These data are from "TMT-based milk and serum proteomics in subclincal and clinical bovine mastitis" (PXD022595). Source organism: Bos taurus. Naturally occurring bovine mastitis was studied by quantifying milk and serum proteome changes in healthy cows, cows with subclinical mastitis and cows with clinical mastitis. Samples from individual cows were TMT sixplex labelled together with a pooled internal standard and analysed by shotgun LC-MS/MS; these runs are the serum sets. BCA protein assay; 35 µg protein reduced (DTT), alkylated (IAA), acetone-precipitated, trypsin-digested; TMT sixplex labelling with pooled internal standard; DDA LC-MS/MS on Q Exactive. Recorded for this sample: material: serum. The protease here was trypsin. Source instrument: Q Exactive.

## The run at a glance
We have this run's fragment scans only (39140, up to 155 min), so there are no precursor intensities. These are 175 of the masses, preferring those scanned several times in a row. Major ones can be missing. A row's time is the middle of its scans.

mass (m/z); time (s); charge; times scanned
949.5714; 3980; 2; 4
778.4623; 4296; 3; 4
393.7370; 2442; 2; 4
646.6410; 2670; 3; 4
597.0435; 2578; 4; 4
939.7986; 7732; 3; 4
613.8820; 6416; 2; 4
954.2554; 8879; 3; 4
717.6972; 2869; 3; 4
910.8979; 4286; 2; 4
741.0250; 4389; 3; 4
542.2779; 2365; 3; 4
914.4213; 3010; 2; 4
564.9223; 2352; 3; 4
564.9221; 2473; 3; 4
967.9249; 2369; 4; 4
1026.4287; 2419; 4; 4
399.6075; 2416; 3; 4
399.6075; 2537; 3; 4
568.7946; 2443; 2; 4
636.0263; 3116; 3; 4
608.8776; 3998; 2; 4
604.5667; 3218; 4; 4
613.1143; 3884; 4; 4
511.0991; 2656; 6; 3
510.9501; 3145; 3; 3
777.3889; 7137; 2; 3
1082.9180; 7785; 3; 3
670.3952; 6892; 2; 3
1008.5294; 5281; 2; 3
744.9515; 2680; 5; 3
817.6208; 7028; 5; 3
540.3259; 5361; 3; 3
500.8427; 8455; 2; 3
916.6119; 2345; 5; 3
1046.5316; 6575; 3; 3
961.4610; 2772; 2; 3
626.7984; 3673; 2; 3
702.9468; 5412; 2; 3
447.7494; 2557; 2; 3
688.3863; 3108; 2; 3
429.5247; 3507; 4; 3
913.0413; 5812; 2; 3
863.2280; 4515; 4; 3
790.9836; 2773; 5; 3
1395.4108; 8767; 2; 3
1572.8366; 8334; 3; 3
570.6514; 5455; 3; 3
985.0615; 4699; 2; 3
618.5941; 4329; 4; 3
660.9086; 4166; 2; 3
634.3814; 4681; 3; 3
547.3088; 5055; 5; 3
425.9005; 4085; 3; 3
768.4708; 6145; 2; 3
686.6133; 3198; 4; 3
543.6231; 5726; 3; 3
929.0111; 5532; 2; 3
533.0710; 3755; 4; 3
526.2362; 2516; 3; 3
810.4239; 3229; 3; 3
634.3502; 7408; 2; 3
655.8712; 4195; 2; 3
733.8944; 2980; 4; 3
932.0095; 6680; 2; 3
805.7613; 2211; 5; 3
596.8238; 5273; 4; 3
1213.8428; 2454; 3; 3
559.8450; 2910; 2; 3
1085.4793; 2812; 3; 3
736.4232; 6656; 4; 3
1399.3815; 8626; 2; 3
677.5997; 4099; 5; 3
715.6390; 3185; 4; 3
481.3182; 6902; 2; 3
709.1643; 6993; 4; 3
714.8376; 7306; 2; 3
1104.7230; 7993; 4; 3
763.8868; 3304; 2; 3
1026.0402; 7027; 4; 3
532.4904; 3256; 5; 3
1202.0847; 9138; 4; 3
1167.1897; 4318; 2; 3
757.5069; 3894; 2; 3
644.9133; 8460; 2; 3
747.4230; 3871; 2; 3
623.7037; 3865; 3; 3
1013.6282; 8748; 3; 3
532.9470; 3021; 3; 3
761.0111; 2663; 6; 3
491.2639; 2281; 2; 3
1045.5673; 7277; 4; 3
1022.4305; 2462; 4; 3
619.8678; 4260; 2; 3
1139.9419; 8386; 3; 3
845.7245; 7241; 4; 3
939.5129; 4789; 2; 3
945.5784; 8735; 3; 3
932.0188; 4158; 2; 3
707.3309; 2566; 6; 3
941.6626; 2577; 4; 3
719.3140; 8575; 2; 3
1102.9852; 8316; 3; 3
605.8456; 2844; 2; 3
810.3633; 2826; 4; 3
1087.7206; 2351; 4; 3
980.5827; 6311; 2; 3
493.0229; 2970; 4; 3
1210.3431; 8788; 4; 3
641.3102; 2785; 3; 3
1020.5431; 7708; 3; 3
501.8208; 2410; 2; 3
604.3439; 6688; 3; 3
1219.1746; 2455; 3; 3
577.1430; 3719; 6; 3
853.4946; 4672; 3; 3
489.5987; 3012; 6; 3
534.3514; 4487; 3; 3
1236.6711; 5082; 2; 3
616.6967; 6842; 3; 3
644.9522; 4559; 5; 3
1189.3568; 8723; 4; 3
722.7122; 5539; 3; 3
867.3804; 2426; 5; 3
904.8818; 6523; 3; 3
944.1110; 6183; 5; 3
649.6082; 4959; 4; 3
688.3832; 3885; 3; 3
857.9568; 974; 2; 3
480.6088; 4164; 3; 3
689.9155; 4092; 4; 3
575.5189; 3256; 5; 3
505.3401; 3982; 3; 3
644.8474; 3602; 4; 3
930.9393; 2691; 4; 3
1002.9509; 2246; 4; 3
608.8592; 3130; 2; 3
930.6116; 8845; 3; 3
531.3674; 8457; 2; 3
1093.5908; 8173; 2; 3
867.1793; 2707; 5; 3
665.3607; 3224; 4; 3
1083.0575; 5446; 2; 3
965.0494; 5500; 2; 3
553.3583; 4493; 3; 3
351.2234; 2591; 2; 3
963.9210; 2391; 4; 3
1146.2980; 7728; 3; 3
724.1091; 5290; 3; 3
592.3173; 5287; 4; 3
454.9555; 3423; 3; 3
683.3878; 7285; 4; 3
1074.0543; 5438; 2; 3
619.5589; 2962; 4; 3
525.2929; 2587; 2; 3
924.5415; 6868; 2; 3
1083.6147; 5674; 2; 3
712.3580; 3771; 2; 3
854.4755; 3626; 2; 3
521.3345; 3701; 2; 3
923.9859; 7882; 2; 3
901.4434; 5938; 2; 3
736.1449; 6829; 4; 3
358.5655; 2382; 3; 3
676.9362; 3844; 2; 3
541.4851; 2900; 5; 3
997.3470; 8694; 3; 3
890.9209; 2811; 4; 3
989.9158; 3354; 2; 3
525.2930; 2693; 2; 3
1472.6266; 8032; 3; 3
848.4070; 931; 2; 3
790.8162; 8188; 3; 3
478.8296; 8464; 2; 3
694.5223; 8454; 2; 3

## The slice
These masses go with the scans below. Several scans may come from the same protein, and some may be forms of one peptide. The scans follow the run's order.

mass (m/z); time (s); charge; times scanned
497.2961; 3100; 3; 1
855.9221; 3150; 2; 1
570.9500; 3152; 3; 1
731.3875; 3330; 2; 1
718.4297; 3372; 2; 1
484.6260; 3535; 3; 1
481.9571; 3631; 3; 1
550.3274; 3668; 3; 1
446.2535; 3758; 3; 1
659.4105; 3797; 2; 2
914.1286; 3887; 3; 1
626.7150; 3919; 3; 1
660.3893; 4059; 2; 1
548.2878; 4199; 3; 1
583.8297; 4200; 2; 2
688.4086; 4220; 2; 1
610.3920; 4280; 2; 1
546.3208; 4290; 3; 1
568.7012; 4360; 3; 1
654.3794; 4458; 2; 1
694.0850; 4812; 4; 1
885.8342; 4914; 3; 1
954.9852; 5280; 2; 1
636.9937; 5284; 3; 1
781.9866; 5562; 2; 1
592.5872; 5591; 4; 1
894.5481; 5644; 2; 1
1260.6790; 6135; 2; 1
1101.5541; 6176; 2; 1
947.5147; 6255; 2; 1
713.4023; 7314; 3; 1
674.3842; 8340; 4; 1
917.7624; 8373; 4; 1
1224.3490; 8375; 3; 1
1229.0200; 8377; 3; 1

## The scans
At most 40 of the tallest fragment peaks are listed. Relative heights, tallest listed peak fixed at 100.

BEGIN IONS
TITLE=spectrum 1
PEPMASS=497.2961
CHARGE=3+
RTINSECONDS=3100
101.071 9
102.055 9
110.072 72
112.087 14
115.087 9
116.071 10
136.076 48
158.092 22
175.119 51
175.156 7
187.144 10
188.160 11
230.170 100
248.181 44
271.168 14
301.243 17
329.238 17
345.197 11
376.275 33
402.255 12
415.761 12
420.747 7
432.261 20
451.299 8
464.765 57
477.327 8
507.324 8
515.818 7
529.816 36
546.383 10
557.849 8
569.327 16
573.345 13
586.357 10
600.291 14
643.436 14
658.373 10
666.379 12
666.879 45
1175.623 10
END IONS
Peak assignments: y1 at 175.119; y4 at 432.261; y9(2+) at 573.345; b1 at 345.197; b4(2+) at 415.761; b6(2+) at 529.816; b7(2+) at 586.357; y1-17 at 158.092; Imm-E at 102.055; Imm-R-17 at 112.087; intact tag at 230.170
Top hit: (tmt)-DK(tmt)AGVELSGR
Confidence in the match: firm, 99%
Source protein: Apolipoprotein B (APOB, E1BNR0)

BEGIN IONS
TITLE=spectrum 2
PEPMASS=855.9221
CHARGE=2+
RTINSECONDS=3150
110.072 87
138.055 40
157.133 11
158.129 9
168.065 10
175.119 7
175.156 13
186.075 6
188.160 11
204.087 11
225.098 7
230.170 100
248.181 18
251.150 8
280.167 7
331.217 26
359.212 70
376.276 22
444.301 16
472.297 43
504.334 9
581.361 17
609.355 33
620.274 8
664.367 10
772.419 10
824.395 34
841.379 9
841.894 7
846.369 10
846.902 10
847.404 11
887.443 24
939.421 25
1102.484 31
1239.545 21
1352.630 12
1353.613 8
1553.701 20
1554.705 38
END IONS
Peak assignments: y1 at 376.276; y2 at 504.334; y3 at 664.367; y4 at 824.395; y5 at 939.421; y6 at 1102.484; y7 at 1239.545; y7(2+) at 620.274; y8 at 1352.630; b1 at 359.212; b2 at 472.297; b3 at 609.355; b4 at 772.419; b5 at 887.443; a1 at 331.217; a2 at 444.301; a3 at 581.361; prec-17(2+) at 847.404; int(LH) at 251.150; Imm-H at 110.072; intact tag at 230.170
Top hit: (tmt)-ELHYDC(cam)C(cam)QK(tmt)
Confidence in the match: firm, 99%
Source protein: CD59 glycoprotein (CD59, Q32PA1)

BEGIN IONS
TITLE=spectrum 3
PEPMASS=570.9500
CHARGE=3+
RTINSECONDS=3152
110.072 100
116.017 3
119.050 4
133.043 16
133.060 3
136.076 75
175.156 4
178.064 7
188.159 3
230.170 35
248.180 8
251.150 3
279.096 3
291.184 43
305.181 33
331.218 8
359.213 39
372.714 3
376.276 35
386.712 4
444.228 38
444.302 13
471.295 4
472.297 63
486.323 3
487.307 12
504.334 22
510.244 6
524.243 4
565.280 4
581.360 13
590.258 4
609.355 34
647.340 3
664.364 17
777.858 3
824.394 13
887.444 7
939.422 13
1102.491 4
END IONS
Same neutral mass as scan 2, at another charge and at about the same time. Shared peaks include scan 2's b3, b5, y1, y2, y3, y4, y5 and y6.
Peak assignments: y1 at 376.276; y2 at 504.334; y3 at 664.364; y4 at 824.394; y5 at 939.422; y6 at 1102.491; b1 at 359.213; b2 at 472.297; b3 at 609.355; b3(2+) at 305.181; b4(2+) at 386.712; b5 at 887.444; b5(2+) at 444.228; b6(2+) at 524.243; y2-18 at 486.323; y2-17 at 487.307; y3-17 at 647.340; a1 at 331.218; a2 at 444.302; a3 at 581.360; prec-17(3+) at 565.280; int(LH) at 251.150; int(YD) at 279.096; Imm-H at 110.072; Imm-C(cam) at 133.043; Imm-Y at 136.076; intact tag at 230.170
Top hit: (tmt)-ELHYDC(cam)C(cam)QK(tmt)
Confidence in the match: firm, 99%
Source protein: CD59 glycoprotein (CD59, Q32PA1)

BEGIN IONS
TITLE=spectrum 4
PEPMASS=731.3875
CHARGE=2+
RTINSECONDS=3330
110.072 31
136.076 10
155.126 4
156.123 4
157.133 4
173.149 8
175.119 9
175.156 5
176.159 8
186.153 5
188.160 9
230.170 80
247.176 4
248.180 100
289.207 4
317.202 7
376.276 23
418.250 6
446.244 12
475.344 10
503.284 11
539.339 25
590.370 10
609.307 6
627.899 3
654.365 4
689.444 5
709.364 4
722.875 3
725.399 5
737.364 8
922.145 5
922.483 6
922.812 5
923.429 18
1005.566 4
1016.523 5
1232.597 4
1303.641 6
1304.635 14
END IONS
Peak assignments: y1 at 376.276; y2 at 539.339; y3 at 654.365; y4 at 725.399; y6 at 1016.523; b1 at 317.202; b2 at 446.244; b3 at 609.307; b4 at 737.364; b6 at 923.429; a1 at 289.207; a2 at 418.250; prec-17(2+) at 722.875; Imm-Y at 136.076; intact tag at 230.170
Top hit: (tmt)-SEYQADYK(tmt)
Confidence in the match: firm, 99%
Source protein: Apolipoprotein B (APOB, E1BNR0)

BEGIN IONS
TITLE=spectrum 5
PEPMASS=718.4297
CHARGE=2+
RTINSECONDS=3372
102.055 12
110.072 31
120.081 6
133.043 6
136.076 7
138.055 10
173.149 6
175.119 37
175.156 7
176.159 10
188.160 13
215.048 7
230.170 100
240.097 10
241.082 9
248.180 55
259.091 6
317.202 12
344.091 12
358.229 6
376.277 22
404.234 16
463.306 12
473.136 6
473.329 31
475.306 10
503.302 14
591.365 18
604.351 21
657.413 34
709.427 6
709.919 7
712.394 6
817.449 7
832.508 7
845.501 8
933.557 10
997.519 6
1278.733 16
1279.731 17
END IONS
Peak assignments: y1 at 376.277; y2 at 463.306; y4 at 591.365; y6 at 832.508; y7 at 933.557; b1 at 317.202; b2 at 404.234; b3 at 503.302; b4 at 604.351; b6 at 845.501; a3 at 475.306; prec-18(2+) at 709.427; prec-17(2+) at 709.919; intact tag at 230.170
Top hit: (tmt)-SSVTLQGASK(tmt)
Confidence in the match: firm, 99%
Source protein: Apolipoprotein B (APOB, E1BNR0)

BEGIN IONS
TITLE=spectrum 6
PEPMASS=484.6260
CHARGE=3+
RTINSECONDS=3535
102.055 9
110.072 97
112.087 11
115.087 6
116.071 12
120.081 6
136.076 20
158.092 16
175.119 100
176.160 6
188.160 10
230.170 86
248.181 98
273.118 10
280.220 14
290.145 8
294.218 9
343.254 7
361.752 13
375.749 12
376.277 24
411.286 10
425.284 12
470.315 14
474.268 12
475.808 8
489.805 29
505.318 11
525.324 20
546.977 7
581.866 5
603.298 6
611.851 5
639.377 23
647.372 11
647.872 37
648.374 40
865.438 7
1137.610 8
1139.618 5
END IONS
Peak assignments: y1 at 175.119; y2 at 290.145; y4 at 474.268; y7 at 865.438; b1(2+) at 294.218; b2(2+) at 375.749; b3(2+) at 425.284; b4(2+) at 489.805; b5(2+) at 525.324; b6(2+) at 581.866; b7(2+) at 639.377; y1-17 at 158.092; y2-17 at 273.118; Imm-E at 102.055; Imm-R-17 at 112.087; Imm-Y at 136.076; intact tag at 230.170
Top hit: (tmt)-K(tmt)YVEALDR
Confidence in the match: firm, 99%
Source protein: Apolipoprotein B (APOB, E1BNR0)

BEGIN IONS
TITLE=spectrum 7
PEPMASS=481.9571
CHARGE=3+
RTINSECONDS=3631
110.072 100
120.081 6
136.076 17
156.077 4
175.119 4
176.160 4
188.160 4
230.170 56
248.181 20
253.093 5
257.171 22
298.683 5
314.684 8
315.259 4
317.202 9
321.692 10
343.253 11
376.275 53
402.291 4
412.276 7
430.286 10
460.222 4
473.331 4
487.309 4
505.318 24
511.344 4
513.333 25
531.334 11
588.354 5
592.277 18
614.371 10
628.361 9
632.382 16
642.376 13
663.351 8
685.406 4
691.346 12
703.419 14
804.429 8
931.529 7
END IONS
Peak assignments: y1 at 376.275; y2 at 513.333; y2(2+) at 257.171; y3 at 628.361; y3(2+) at 314.684; b1 at 317.202; b2 at 430.286; b3 at 531.334; b4 at 632.382; b5 at 703.419; b7 at 931.529; b2-18 at 412.276; b4-18 at 614.371; b5-18 at 685.406; a2 at 402.291; int(DH) at 253.093; Imm-H at 110.072; intact tag at 230.170
Top hit: (tmt)-SITTALDHK(tmt)
Confidence in the match: firm, 99%
Source protein: Apolipoprotein B (APOB, E1BNR0)

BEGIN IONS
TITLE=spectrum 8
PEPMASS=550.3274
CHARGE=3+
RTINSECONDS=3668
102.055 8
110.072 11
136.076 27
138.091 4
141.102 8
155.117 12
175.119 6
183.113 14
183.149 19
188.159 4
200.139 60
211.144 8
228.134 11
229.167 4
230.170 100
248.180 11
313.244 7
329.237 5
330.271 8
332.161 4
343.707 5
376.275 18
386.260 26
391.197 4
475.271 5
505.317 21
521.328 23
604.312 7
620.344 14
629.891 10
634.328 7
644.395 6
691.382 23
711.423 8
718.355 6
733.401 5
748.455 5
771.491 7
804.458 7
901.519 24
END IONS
Peak assignments: y1 at 376.275; y2 at 505.317; y3 at 620.344; y4 at 691.382; y5 at 804.458; y6 at 901.519; y7(2+) at 629.891; y8(2+) at 711.423; b2 at 228.134; b3 at 391.197; b4 at 748.455; a2 at 200.139; int(PL-28) at 183.149; int(PL) at 211.144; int(YK(tmt)) at 521.328; Imm-E at 102.055; Imm-Y at 136.076; intact tag at 230.170
Top hit: NLYK(tmt)PLADEK(tmt)
Confidence in the match: firm, 99%
Source protein: CD5 molecule like (CD5L, A6QNW7)

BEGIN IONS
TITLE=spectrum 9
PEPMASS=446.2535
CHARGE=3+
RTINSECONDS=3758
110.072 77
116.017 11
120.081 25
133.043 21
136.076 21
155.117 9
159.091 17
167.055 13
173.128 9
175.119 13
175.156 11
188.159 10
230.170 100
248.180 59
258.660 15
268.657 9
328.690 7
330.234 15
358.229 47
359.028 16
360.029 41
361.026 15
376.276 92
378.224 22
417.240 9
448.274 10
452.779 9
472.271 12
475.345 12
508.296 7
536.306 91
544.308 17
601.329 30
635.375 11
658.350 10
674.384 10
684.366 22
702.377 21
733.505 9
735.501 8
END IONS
Peak assignments: y1 at 376.276; y2 at 536.306; y2(2+) at 268.657; y3 at 635.375; b1 at 358.229; b2 at 544.308; b3 at 601.329; b4 at 702.377; b4-18 at 684.366; a1 at 330.234; a4 at 674.384; Imm-C(cam) at 133.043; Imm-W at 159.091; intact tag at 230.170
Top hit: (tmt)-QWGTVC(cam)K(tmt)
Confidence in the match: firm, 99%
Source protein: CD5 molecule like (CD5L, A6QNW7)

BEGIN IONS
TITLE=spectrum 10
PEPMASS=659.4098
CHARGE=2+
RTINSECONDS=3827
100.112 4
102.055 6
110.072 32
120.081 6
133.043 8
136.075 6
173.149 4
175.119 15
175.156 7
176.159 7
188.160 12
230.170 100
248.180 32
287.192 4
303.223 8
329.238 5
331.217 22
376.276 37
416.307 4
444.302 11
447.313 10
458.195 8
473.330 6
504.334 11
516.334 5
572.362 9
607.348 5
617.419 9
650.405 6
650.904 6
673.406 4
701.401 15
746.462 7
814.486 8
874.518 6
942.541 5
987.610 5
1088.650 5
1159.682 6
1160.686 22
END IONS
Peak assignments: y1 at 376.276; y2 at 504.334; y3 at 617.419; y4 at 746.462; y5 at 874.518; y6 at 987.610; b1 at 331.217; b2 at 444.302; b3 at 572.362; b4 at 701.401; b5 at 814.486; b6 at 942.541; a1 at 303.223; a2 at 416.307; a4 at 673.406; prec-18(2+) at 650.405; prec-17(2+) at 650.904; Imm-E at 102.055; intact tag at 230.170
Top hit: (tmt)-TLQELQK(tmt)
Confidence in the match: firm, 99%
Source protein: Apolipoprotein B (APOB, E1BNR0)

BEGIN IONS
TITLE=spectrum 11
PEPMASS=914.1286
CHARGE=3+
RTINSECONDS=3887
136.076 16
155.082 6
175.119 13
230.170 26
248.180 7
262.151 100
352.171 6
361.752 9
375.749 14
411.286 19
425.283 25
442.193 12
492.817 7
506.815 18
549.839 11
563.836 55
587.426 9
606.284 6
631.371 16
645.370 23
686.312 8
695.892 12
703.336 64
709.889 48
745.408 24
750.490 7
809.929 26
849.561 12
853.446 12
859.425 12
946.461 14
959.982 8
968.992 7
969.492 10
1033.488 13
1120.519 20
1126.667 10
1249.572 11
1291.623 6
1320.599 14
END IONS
Peak assignments: y1 at 175.119; y2 at 262.151; y6 at 606.284; y7 at 703.336; y7(2+) at 352.171; y9 at 859.425; y10 at 946.461; y11 at 1033.488; y12 at 1120.519; y13 at 1249.572; y14 at 1320.599; b1 at 587.426; b2 at 750.490; b2(2+) at 375.749; b3 at 849.561; b3(2+) at 425.283; b4(2+) at 506.815; b5 at 1126.667; b5(2+) at 563.836; b6(2+) at 645.370; b7(2+) at 709.889; b8(2+) at 745.408; b9(2+) at 809.929; b10(2+) at 853.446; b13(2+) at 968.992; y7-17 at 686.312; b13-18(2+) at 959.982; int(PG) at 155.082; int(PGTAD) at 442.193; Imm-Y at 136.076; intact tag at 230.170; b13(2+)+i at 969.492
Top hit: (tmt)-K(tmt)YVYNYEAESSSGVPGTADSR selected as M+2
Confidence in the match: firm, 99%
Source protein: Apolipoprotein B (APOB, E1BNR0)

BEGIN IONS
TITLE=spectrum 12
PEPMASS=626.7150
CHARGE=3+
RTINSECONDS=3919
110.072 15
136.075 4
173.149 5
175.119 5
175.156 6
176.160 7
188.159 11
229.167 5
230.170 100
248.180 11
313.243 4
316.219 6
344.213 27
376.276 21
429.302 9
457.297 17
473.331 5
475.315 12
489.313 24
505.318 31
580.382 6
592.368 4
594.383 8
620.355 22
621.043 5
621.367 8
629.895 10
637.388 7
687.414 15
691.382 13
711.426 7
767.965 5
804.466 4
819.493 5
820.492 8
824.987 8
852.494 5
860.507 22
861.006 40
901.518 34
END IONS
Relative to scan 8, the neutral mass is about 229.16 Da heavier. Shared peaks include that scan's y1, y2, y4, y5, y6 and y8(2+). Moved by the same mass: that scan's b2 to 457.297, b3 to 620.355.
Peak assignments: y1 at 376.276; y2 at 505.318; y4 at 691.382; y5 at 804.466; y6 at 901.518; y8(2+) at 711.426; y9(2+) at 767.965; b1 at 344.213; b2 at 457.297; b3 at 620.355; b4(2+) at 489.313; b6(2+) at 594.383; b7(2+) at 629.895; b8(2+) at 687.414; a1 at 316.219; a2 at 429.302; a3 at 592.368; prec-17(3+) at 621.043; Imm-Y at 136.075; intact tag at 230.170
Top hit: (tmt)-NLYK(tmt)PLADEK(tmt)
Confidence in the match: firm, 99%
Source protein: CD5 molecule like (CD5L, A6QNW7)

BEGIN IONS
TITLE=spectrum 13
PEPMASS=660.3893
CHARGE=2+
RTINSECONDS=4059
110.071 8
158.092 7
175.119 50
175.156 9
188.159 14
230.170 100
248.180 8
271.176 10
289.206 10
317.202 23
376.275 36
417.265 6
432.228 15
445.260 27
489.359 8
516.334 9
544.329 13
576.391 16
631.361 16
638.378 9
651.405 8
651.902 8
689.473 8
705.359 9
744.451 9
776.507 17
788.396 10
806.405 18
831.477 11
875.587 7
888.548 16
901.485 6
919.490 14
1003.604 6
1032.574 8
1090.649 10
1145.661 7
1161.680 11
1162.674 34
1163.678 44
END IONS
Peak assignments: y1 at 175.119; y8 at 888.548; b1 at 317.202; b2 at 432.228; b5 at 705.359; b6 at 806.405; b7 at 919.490; b8 at 1032.574; b9 at 1145.661; y1-17 at 158.092; y2-17 at 271.176; b6-18 at 788.396; b7-18 at 901.485; a1 at 289.206; intact tag at 230.170
Top hit: (tmt)-SDTTATLLIR
Confidence in the match: fair, 75%

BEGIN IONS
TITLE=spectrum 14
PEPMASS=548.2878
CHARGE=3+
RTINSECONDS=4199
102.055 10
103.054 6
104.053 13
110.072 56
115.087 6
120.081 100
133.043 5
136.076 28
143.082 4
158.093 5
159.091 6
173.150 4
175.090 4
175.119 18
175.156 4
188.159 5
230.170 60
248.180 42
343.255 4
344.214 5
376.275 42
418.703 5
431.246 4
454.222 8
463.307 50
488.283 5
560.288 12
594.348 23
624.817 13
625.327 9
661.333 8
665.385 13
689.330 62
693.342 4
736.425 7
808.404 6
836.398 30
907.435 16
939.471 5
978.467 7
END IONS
Peak assignments: y1 at 376.275; y2 at 463.307; y3 at 594.348; y4 at 665.385; y5 at 736.425; b1 at 344.214; b2 at 431.246; b3 at 560.288; b4 at 689.330; b5 at 836.398; b6 at 907.435; b7 at 978.467; a4 at 661.333; a5 at 808.404; int(AA-28) at 115.087; int(AA) at 143.082; Imm-E at 102.055; Imm-M at 104.053; Imm-F at 120.081; intact tag at 230.170
Top hit: (tmt)-NSEEFAAAMSK(tmt)
Confidence in the match: firm, 99%
Source protein: Apolipoprotein B (APOB, E1BNR0)

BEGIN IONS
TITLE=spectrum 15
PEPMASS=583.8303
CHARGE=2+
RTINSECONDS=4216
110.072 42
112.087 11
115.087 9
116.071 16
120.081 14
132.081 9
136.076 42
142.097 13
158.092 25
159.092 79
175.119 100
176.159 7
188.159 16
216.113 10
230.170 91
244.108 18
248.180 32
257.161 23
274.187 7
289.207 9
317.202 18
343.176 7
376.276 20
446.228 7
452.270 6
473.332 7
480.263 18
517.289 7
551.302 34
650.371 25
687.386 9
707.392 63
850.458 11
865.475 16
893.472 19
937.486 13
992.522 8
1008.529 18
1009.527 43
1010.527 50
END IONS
Peak assignments: y1 at 175.119; y2 at 274.187; y4 at 517.289; y6 at 687.386; y7 at 850.458; b1 at 317.202; b2 at 480.263; b3 at 551.302; b4 at 650.371; b5 at 707.392; b6 at 893.472; y1-17 at 158.092; y2-17 at 257.161; a1 at 289.207; a2 at 452.270; a6 at 865.475; int(GW-28) at 216.113; int(GW) at 244.108; int(VGW) at 343.176; Imm-R-17 at 112.087; Imm-Y at 136.076; Imm-W at 159.092; intact tag at 230.170
Top hit: (tmt)-SYAVGWVR
Confidence in the match: firm, 99%
Source protein: Ig-like domain-containing protein (A0ABI0NJN8)

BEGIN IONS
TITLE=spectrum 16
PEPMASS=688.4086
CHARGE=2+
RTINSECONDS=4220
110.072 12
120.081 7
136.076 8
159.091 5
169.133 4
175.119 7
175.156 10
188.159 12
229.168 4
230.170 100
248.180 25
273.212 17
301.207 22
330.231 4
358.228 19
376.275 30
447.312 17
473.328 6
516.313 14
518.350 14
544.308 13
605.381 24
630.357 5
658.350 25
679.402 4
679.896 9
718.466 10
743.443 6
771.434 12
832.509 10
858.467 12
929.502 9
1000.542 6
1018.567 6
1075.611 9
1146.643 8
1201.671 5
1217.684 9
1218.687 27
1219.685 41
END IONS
Peak assignments: y1 at 376.275; y2 at 447.312; y3 at 518.350; y4 at 605.381; y5 at 718.466; y6 at 832.509; y8 at 1075.611; b1 at 301.207; b2 at 358.228; b3 at 544.308; b4 at 658.350; b5 at 771.434; b6 at 858.467; b7 at 929.502; b8 at 1000.542; a1 at 273.212; a2 at 330.231; a3 at 516.313; a4 at 630.357; a5 at 743.443; prec-18(2+) at 679.402; prec-17(2+) at 679.896; Imm-W at 159.091; intact tag at 230.170
Top hit: (tmt)-AGWNLSAAK(tmt)
Confidence in the match: firm, 99%
Source protein: CD5 molecule like (CD5L, A6QNW7)

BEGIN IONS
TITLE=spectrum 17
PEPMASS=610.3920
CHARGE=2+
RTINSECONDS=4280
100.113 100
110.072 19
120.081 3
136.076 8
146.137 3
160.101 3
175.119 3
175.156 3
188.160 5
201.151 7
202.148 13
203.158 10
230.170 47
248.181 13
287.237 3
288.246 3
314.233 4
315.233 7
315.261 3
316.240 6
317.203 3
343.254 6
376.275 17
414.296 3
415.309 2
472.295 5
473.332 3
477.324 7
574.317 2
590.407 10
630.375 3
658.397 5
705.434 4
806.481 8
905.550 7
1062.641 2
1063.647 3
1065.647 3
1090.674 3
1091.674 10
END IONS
Peak assignments: no assignments
Top hit: unknown

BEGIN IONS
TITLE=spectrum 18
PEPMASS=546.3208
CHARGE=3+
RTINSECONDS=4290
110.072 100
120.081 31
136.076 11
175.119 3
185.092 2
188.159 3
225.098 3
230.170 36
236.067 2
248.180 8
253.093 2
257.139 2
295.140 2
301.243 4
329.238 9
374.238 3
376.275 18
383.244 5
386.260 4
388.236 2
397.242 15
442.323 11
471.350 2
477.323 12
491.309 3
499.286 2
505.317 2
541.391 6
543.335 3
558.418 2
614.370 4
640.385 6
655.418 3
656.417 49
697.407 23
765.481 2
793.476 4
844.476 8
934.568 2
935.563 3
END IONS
Peak assignments: y1 at 376.275; y2 at 477.323; y3 at 640.385; y4 at 697.407; y5 at 844.476; b1 at 329.238; b2 at 442.323; b3 at 541.391; b4 at 656.417; b5 at 793.476; b5(2+) at 397.242; b7(2+) at 499.286; b5-18(2+) at 388.236; a1 at 301.243; a5 at 765.481; int(DH-28) at 225.098; int(DH) at 253.093; Imm-H at 110.072; Imm-F at 120.081; Imm-Y at 136.076; intact tag at 230.170
Top hit: (tmt)-VLVDHFGYTK(tmt)
Confidence in the match: firm, 99%
Source protein: Apolipoprotein B (APOB, E1BNR0)

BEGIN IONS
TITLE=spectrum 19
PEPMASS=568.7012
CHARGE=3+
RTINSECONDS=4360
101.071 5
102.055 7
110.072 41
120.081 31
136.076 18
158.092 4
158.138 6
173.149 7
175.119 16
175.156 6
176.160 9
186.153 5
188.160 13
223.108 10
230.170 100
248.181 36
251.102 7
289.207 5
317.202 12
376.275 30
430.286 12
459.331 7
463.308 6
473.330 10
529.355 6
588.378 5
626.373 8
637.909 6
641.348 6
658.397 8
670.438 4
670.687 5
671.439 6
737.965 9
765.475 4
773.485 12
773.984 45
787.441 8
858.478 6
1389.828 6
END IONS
Peak assignments: y1 at 376.275; y4(2+) at 459.331; y6(2+) at 588.378; y7(2+) at 637.909; b1 at 317.202; b2 at 430.286; b3 at 529.355; b4 at 658.397; b5 at 787.441; b6 at 858.478; a1 at 289.207; Imm-E at 102.055; intact tag at 230.170
Top hit: (tmt)-SLVEEALK(tmt)K(tmt)
Confidence in the match: firm, 99%
Source protein: Apolipoprotein B (APOB, E1BNR0)

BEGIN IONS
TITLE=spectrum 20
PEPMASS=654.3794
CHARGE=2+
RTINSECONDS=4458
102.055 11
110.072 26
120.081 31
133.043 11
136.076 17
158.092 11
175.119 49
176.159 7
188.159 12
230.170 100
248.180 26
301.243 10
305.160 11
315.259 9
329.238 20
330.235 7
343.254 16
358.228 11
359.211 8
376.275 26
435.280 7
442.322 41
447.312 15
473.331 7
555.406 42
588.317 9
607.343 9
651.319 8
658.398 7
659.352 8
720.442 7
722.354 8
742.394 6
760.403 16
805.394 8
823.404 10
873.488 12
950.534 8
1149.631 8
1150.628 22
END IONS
Peak assignments: y1 at 175.119; y6 at 720.442; y8 at 950.534; b1 at 358.228; b3 at 588.317; b4 at 659.352; b5 at 760.403; b6 at 873.488; y1-17 at 158.092; y2-17 at 305.160; b5-18 at 742.394; a1 at 330.235; Imm-E at 102.055; Imm-F at 120.081; intact tag at 230.170
Top hit: (tmt)-QTEATLLFR
Confidence in the match: firm, 99%
Source protein: Apolipoprotein B (APOB, E1BNR0)

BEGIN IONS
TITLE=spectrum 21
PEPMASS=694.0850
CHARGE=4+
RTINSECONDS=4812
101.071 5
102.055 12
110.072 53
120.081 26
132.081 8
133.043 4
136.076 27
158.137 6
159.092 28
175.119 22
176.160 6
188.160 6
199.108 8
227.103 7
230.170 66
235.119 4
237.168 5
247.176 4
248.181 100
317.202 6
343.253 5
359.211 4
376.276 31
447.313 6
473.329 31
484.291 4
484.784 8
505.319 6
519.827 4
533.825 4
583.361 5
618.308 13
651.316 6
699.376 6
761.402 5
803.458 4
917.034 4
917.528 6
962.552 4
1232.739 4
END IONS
Peak assignments: no assignments
Top hit: unidentified

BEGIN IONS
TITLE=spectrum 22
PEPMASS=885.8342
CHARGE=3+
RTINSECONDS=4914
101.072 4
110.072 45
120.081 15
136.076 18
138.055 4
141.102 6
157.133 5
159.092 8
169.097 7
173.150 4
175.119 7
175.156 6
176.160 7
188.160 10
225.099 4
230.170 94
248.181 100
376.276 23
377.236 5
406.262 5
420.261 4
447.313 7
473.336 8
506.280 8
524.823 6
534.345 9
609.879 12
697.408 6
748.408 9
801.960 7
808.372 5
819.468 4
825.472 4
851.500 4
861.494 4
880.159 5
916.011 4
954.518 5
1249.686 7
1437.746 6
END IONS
Peak assignments: y1 at 376.276; y2 at 447.313; y3 at 534.345; y4 at 697.408; y5 at 825.472; y6 at 954.518; y11 at 1437.746; b1 at 377.236; b2 at 506.280; b4 at 748.408; b5 at 861.494; b6(2+) at 609.879; b10(2+) at 801.960; b11(2+) at 851.500; b12(2+) at 916.011; prec-17(3+) at 880.159; Imm-Q at 101.072; Imm-F at 120.081; Imm-Y at 136.076; intact tag at 230.170
Top hit: (tmt)-FELELK(tmt)PTGEVEQYSAK(tmt)
Confidence in the match: firm, 99%
Source protein: Apolipoprotein B (APOB, E1BNR0)

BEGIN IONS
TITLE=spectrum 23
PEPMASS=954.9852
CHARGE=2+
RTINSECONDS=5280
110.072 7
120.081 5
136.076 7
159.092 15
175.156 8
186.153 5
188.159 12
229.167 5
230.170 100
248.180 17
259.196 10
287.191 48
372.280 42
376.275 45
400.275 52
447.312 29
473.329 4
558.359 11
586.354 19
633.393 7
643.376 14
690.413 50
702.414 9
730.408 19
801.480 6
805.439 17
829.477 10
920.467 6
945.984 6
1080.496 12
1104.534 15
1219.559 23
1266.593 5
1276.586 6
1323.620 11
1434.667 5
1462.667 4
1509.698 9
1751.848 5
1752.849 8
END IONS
Peak assignments: y1 at 376.275; y2 at 447.312; y3 at 633.393; y4 at 690.413; y5 at 805.439; y6 at 920.467; y7 at 1080.496; y9 at 1266.593; y10 at 1323.620; y11 at 1509.698; b1 at 287.191; b2 at 400.275; b3 at 586.354; b4 at 643.376; b5 at 730.408; b6 at 829.477; b8 at 1104.534; b9 at 1219.559; b10 at 1276.586; b11 at 1462.667; a1 at 259.196; a2 at 372.280; a3 at 558.359; a5 at 702.414; a6 at 801.480; a11 at 1434.667; prec-18(2+) at 945.984; Imm-W at 159.092; intact tag at 230.170
Top hit: (tmt)-GIWGSVC(cam)DDGWAK(tmt)
Confidence in the match: firm, 99%
Source protein: CD5 molecule like (CD5L, A6QNW7)

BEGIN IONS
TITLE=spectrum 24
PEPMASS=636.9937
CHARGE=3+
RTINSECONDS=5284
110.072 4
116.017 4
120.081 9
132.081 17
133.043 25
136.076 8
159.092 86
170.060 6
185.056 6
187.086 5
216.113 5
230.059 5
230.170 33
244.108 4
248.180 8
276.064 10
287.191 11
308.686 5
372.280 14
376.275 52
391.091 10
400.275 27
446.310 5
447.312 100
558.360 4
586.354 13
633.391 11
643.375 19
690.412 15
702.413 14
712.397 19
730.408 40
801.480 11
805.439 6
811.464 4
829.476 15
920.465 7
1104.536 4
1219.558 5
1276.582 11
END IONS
The same neutral mass as scan 23, at another charge and at about the same time. Recurring here: that scan's b9, b10, y1, y2, y3, y4, y5 and y6.
Peak assignments: y1 at 376.275; y2 at 447.312; y3 at 633.391; y4 at 690.412; y5 at 805.439; y6 at 920.465; b1 at 287.191; b2 at 400.275; b3 at 586.354; b4 at 643.375; b5 at 730.408; b6 at 829.476; b8 at 1104.536; b9 at 1219.558; b10 at 1276.582; y3-17(2+) at 308.686; b5-18 at 712.397; b6-18 at 811.464; a2 at 372.280; a3 at 558.360; a5 at 702.413; a6 at 801.480; int(WG-28) at 216.113; int(WG) at 244.108; int(C(cam)D) at 276.064; int(C(cam)DD) at 391.091; Imm-C(cam) at 133.043; Imm-W at 159.092; intact tag at 230.170
Top hit: (tmt)-GIWGSVC(cam)DDGWAK(tmt)
Confidence in the match: firm, 99%
Source protein: CD5 molecule like (CD5L, A6QNW7)

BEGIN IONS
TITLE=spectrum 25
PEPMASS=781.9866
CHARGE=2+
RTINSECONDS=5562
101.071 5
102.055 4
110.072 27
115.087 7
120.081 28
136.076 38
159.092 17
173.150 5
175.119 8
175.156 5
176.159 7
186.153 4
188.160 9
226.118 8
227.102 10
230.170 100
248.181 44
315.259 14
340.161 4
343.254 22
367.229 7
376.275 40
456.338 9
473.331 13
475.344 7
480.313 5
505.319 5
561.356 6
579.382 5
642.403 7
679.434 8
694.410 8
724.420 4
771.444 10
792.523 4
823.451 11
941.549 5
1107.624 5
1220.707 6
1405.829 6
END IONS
Peak assignments: y1 at 376.275; y2 at 475.344; y4 at 679.434; y5 at 792.523; y8 at 1107.624; y9 at 1220.707; b1 at 343.254; b2 at 456.338; b4 at 642.403; b5 at 771.444; b7 at 941.549; a1 at 315.259; Imm-E at 102.055; Imm-F at 120.081; intact tag at 230.170
Top hit: (tmt)-ILGEELGFVK(tmt)
Confidence in the match: good, 90%
Source protein: Apolipoprotein B (APOB, E1BNR0)

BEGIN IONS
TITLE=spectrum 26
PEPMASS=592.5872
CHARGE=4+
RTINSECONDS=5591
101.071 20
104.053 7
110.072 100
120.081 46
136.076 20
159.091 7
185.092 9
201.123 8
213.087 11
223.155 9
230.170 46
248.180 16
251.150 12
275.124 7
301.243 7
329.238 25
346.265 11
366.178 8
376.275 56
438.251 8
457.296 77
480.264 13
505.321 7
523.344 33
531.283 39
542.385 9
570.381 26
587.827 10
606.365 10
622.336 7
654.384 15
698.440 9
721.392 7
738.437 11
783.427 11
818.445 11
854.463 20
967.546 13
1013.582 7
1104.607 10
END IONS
Peak assignments: y1 at 376.275; y2 at 523.344; y3 at 654.384; y4 at 783.427; y5 at 854.463; y6 at 967.546; y7 at 1104.607; b1 at 329.238; b2 at 457.296; b3 at 570.381; b4 at 698.440; b7 at 1013.582; a1 at 301.243; a3 at 542.385; int(TV) at 201.123; int(IH-28) at 223.155; int(IH) at 251.150; int(HH) at 275.124; int(DIH) at 366.178; Imm-Q at 101.071; Imm-M at 104.053; Imm-H at 110.072; Imm-F at 120.081; intact tag at 230.170
Top hit: (tmt)-VQIQTVDIHHLAEMFK(tmt)
Confidence in the match: firm, 99%
Source protein: Apolipoprotein B (APOB, E1BNR0)

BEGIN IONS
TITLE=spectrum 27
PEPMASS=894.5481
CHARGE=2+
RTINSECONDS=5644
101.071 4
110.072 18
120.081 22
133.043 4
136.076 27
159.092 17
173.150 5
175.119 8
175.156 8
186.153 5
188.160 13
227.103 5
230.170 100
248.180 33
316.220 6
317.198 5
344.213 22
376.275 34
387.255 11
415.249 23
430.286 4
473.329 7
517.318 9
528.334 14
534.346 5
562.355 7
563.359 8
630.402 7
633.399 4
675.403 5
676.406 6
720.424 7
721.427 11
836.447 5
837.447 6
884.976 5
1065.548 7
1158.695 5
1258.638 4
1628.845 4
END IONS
Peak assignments: y1 at 376.275; y3 at 534.346; y9 at 1158.695; b2 at 430.286; b3 at 517.318; b4 at 630.402; intact tag at 230.170
Top hit: (tmt)-SISLPSLDLVSAK(tmt)
Confidence in the match: good, 90%
Source protein: Apolipoprotein B (APOB, E1BNR0)

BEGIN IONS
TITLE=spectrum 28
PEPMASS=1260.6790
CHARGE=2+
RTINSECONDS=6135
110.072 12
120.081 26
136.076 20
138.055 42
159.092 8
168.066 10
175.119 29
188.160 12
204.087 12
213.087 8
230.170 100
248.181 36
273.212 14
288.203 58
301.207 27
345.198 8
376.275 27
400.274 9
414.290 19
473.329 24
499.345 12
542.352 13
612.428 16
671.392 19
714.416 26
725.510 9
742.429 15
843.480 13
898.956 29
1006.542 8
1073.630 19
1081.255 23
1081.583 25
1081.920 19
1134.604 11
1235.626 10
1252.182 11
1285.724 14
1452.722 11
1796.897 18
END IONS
Peak assignments: y1 at 175.119; y2 at 288.203; y6 at 714.416; y9 at 1073.630; y11 at 1285.724; b1 at 301.207; b2 at 414.290; b3 at 542.352; b4 at 671.392; b5 at 742.429; b6 at 843.480; b7 at 1006.542; b8 at 1134.604; a1 at 273.212; prec-17(2+) at 1252.182; int(PD) at 213.087; Imm-F at 120.081; Imm-Y at 136.076; intact tag at 230.170
Top hit: (tmt)-ALQEATYQTPDFIVPLTDLR
Confidence in the match: firm, 99%
Source protein: Apolipoprotein B (APOB, E1BNR0)

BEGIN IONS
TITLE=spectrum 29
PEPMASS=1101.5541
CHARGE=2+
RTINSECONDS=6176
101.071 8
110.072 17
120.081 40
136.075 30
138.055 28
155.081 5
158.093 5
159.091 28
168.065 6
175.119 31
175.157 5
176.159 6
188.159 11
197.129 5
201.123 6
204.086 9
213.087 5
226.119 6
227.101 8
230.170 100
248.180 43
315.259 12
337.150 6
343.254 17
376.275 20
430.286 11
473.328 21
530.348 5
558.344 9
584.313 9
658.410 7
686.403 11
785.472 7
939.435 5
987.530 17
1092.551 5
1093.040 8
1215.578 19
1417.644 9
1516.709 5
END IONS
Peak assignments: y1 at 175.119; y7 at 939.435; y9 at 1215.578; y11 at 1417.644; y12 at 1516.709; b1 at 343.254; b2 at 430.286; b3 at 558.344; b4 at 686.403; b5 at 785.472; b7 at 987.530; y1-17 at 158.093; a1 at 315.259; a3 at 530.348; a4 at 658.410; prec-18(2+) at 1092.551; prec-17(2+) at 1093.040; int(LS) at 201.123; Imm-Q at 101.071; Imm-F at 120.081; Imm-Y at 136.075; Imm-W at 159.091; intact tag at 230.170
Top hit: (tmt)-LSQQVSDYLSTFNWER
Confidence in the match: firm, 99%
Source protein: Apolipoprotein B (APOB, E1BNR0)

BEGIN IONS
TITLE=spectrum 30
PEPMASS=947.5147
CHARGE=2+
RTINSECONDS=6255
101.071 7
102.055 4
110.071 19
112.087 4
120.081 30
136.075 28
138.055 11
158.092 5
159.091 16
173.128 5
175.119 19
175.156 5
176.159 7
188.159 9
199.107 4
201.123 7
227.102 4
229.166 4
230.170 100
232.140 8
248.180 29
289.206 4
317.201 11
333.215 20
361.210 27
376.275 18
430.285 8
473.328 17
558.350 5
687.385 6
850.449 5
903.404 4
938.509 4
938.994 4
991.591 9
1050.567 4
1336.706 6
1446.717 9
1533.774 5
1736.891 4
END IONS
Peak assignments: y1 at 175.119; y2 at 232.140; b1 at 317.201; b2 at 430.285; b4 at 687.385; b5 at 850.449; b7 at 1050.567; y1-17 at 158.092; y13-17 at 1446.717; a1 at 289.206; prec-17(2+) at 938.509; Imm-Q at 101.071; Imm-E at 102.055; Imm-R-17 at 112.087; Imm-Y at 136.075; intact tag at 230.170
Top hit: (tmt)-SLQEYLSILANAEGR selected as M+1
Confidence in the match: good, 95%
Source protein: Apolipoprotein B (APOB, E1BNR0)

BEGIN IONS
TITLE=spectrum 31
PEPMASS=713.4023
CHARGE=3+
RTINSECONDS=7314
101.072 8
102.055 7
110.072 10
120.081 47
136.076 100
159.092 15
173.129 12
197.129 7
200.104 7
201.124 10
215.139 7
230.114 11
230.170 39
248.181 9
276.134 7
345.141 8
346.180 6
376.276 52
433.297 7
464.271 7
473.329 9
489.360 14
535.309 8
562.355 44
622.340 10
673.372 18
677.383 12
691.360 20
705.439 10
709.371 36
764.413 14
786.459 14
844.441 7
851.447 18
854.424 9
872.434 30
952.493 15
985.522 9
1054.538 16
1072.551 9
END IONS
Peak assignments: y1 at 376.276; y2 at 489.360; y4 at 705.439; b4 at 673.372; b5 at 786.459; Imm-Q at 101.072; Imm-E at 102.055; Imm-F at 120.081; intact tag at 230.170
Top hit: (tmt)-SLQDIFQEIESELK(tmt) selected as M+1
Confidence in the match: fair, 75%
Source protein: Apolipoprotein B (APOB, E1BNR0), if the peptide is right

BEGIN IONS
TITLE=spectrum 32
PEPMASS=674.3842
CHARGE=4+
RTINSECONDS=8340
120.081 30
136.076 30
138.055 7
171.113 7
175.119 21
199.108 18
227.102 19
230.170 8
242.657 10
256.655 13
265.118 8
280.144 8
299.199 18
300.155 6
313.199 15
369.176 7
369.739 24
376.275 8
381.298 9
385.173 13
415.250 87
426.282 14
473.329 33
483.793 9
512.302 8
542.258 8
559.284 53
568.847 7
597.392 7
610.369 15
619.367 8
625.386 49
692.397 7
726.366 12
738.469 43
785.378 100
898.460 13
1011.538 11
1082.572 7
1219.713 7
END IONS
Peak assignments: y1 at 175.119; y5 at 559.284; y5(2+) at 280.144; y7 at 785.378; y8 at 898.460; y9 at 1011.538; y10 at 1082.572; b2 at 415.250; b3 at 512.302; b4 at 625.386; b5 at 738.469; y5-17 at 542.258; b10-18 at 1219.713; a4 at 597.392; int(AV) at 171.113; int(PE-28) at 199.108; int(PE) at 227.102; int(TY) at 265.118; int(IDA) at 300.155; int(EPSA) at 385.173; Imm-Y at 136.076; intact tag at 230.170
Top hit: (tmt)-ANPLLIDAVTYLVALIPEPSAER
Confidence in the match: good, 90%
Source protein: Apolipoprotein B (APOB, E1BNR0)

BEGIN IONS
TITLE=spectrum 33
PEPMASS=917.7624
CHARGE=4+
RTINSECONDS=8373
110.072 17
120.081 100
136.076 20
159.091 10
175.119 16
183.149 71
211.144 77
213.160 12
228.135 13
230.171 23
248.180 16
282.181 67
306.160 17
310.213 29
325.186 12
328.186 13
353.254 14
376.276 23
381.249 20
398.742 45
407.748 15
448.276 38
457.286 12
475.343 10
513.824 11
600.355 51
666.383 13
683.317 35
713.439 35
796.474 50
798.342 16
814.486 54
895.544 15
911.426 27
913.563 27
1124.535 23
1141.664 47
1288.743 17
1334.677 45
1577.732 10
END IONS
Peak assignments: y1 at 175.119; y2 at 306.160; y5 at 683.317; y6 at 798.342; y7 at 911.426; y9 at 1124.535; y11 at 1334.677; b4 at 600.355; b5 at 713.439; b6 at 814.486; b7 at 913.563; b9 at 1141.664; b10 at 1288.743; b6-18 at 796.474; b7-18 at 895.544; int(PI-28) at 183.149; int(PI) at 211.144; int(VL) at 213.160; int(LN) at 228.135; int(PIA) at 282.181; int(VPL) at 310.213; int(PIN) at 325.186; int(VLD) at 328.186; int(PIAV) at 381.249; int(PLVLNE) at 666.383; Imm-F at 120.081; intact tag at 230.171
Top hit: (tmt)-ALADLTVLDFPIAVPLVLNEPINVIDTFEMR
Confidence in the match: good, 90%
Source protein: Apolipoprotein B (APOB, E1BNR0)

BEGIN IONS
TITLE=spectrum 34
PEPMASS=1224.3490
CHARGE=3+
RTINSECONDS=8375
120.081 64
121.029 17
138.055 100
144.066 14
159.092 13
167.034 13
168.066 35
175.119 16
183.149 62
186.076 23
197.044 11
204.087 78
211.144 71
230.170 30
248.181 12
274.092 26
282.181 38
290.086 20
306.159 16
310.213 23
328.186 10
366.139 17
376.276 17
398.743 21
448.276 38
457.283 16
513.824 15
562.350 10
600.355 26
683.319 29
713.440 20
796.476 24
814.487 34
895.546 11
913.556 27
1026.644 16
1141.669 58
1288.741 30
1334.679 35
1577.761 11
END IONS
Peak assignments: y1 at 175.119; y2 at 306.159; y5 at 683.319; y11 at 1334.679; y13 at 1577.761; b4 at 600.355; b5 at 713.440; b6 at 814.487; b7 at 913.556; b8 at 1026.644; b9 at 1141.669; b10 at 1288.741; b6-18 at 796.476; b7-18 at 895.546; int(PIA) at 282.181; int(VPL) at 310.213; int(VLD) at 328.186; Imm-F at 120.081; intact tag at 230.170
Top hit: (tmt)-ALADLTVLDFPIAVPLVLNEPINVIDTFEMR selected as M+3
Confidence in the match: good, 90%
Source protein: Apolipoprotein B (APOB, E1BNR0)

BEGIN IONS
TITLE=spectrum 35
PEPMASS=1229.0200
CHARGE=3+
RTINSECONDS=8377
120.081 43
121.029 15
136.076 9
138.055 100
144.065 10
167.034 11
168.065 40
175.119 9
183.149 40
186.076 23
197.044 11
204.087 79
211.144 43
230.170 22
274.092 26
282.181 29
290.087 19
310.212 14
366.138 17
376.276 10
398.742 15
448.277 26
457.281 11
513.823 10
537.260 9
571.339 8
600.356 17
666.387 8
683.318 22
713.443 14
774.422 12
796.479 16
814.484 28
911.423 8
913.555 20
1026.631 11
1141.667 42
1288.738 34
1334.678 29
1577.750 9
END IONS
Peak assignments: y1 at 175.119; y5 at 683.318; y7 at 911.423; y11 at 1334.678; y13 at 1577.750; b4 at 600.356; b5 at 713.443; b6 at 814.484; b7 at 913.555; b8 at 1026.631; b9 at 1141.667; b10 at 1288.738; b6-18 at 796.479; int(VPL) at 310.212; int(PLVLNE) at 666.387; Imm-F at 120.081; intact tag at 230.170
Top hit: (tmt)-ALADLTVLDFP(ox)IAVPLVLNEPINVIDTFEMR selected as M+1
Confidence in the match: tentative, 45%
Runners-up: (tmt)-ALADLTVLDFPIAVP(ox)LVLNEPINVIDTFEMR selected as M+1 (tentative, 40%)
Source protein: Apolipoprotein B (APOB, E1BNR0)

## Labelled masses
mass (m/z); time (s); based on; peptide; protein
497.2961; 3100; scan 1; (tmt)-DK(tmt)AGVELSGR; APOB
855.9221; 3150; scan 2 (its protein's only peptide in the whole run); (tmt)-ELHYDC(cam)C(cam)QK(tmt); CD59 (rests on one peptide)
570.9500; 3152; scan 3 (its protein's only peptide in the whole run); (tmt)-ELHYDC(cam)C(cam)QK(tmt); CD59 (rests on one peptide)
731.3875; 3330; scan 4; (tmt)-SEYQADYK(tmt); APOB
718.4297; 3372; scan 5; (tmt)-SSVTLQGASK(tmt); APOB
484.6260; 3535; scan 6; (tmt)-K(tmt)YVEALDR; APOB
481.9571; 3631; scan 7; (tmt)-SITTALDHK(tmt); APOB
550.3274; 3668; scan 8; NLYK(tmt)PLADEK(tmt); CD5L
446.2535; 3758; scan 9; (tmt)-QWGTVC(cam)K(tmt); CD5L
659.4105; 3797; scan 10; (tmt)-TLQELQK(tmt); APOB
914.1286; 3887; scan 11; (tmt)-K(tmt)YVYNYEAESSSGVPGTADSR selected as M+2; APOB
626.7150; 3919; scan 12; (tmt)-NLYK(tmt)PLADEK(tmt); CD5L
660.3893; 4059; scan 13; (tmt)-SDTTATLLIR (uncertain); -
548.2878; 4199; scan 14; (tmt)-NSEEFAAAMSK(tmt); APOB
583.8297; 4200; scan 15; (tmt)-SYAVGWVR; Ig-like domain-containing protein (A0ABI0NJN8)
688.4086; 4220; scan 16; (tmt)-AGWNLSAAK(tmt); CD5L
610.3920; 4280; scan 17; unlabelled; -
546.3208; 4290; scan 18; (tmt)-VLVDHFGYTK(tmt); APOB
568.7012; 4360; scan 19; (tmt)-SLVEEALK(tmt)K(tmt); APOB
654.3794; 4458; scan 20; (tmt)-QTEATLLFR; APOB
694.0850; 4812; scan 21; unlabelled; -
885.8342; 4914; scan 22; (tmt)-FELELK(tmt)PTGEVEQYSAK(tmt); APOB
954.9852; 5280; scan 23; (tmt)-GIWGSVC(cam)DDGWAK(tmt); CD5L
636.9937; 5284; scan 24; (tmt)-GIWGSVC(cam)DDGWAK(tmt); CD5L
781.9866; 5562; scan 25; (tmt)-ILGEELGFVK(tmt); APOB
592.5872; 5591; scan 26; (tmt)-VQIQTVDIHHLAEMFK(tmt); APOB
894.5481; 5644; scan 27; (tmt)-SISLPSLDLVSAK(tmt); APOB
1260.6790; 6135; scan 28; (tmt)-ALQEATYQTPDFIVPLTDLR; APOB
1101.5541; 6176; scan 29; (tmt)-LSQQVSDYLSTFNWER; APOB
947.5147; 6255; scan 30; (tmt)-SLQEYLSILANAEGR selected as M+1; APOB
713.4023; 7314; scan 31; (tmt)-SLQDIFQEIESELK(tmt) selected as M+1 (uncertain); APOB, if the peptide is right
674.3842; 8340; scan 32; (tmt)-ANPLLIDAVTYLVALIPEPSAER; APOB
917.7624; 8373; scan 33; (tmt)-ALADLTVLDFPIAVPLVLNEPINVIDTFEMR; APOB
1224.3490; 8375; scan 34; (tmt)-ALADLTVLDFPIAVPLVLNEPINVIDTFEMR selected as M+3; APOB
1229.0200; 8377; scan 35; (tmt)-ALADLTVLDFP(ox)IAVPLVLNEPINVIDTFEMR selected as M+1 (site uncertain); APOB

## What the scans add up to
- Scans 1, 4, 5, 6, 7, 10, 11, 14, 18, 19, 20, 22, 25, 26, 27, 28, 29, 30, 32, 33, 34 and 35: 20 peptides of Apolipoprotein B (APOB, E1BNR0). These scans cover residues 48-68, 115-125, 325-331, 400-422, 610-618, 639-651, 730-739, 776-785, 998-1014, 1041-1049, 1597-1604, 1956-1964, 2000-2040, 2107-2130, 2262-2277, 2597-2616, 3520-3529 and 4449-4463 of its 4567 residues. Scan 31 may belong here too.
- Scans 8, 9, 12, 16, 23 and 24: 4 peptides of CD5 molecule like (CD5L, A6QNW7). These scans cover residues 77-86, 257-272 and 362-374 of its 451 residues.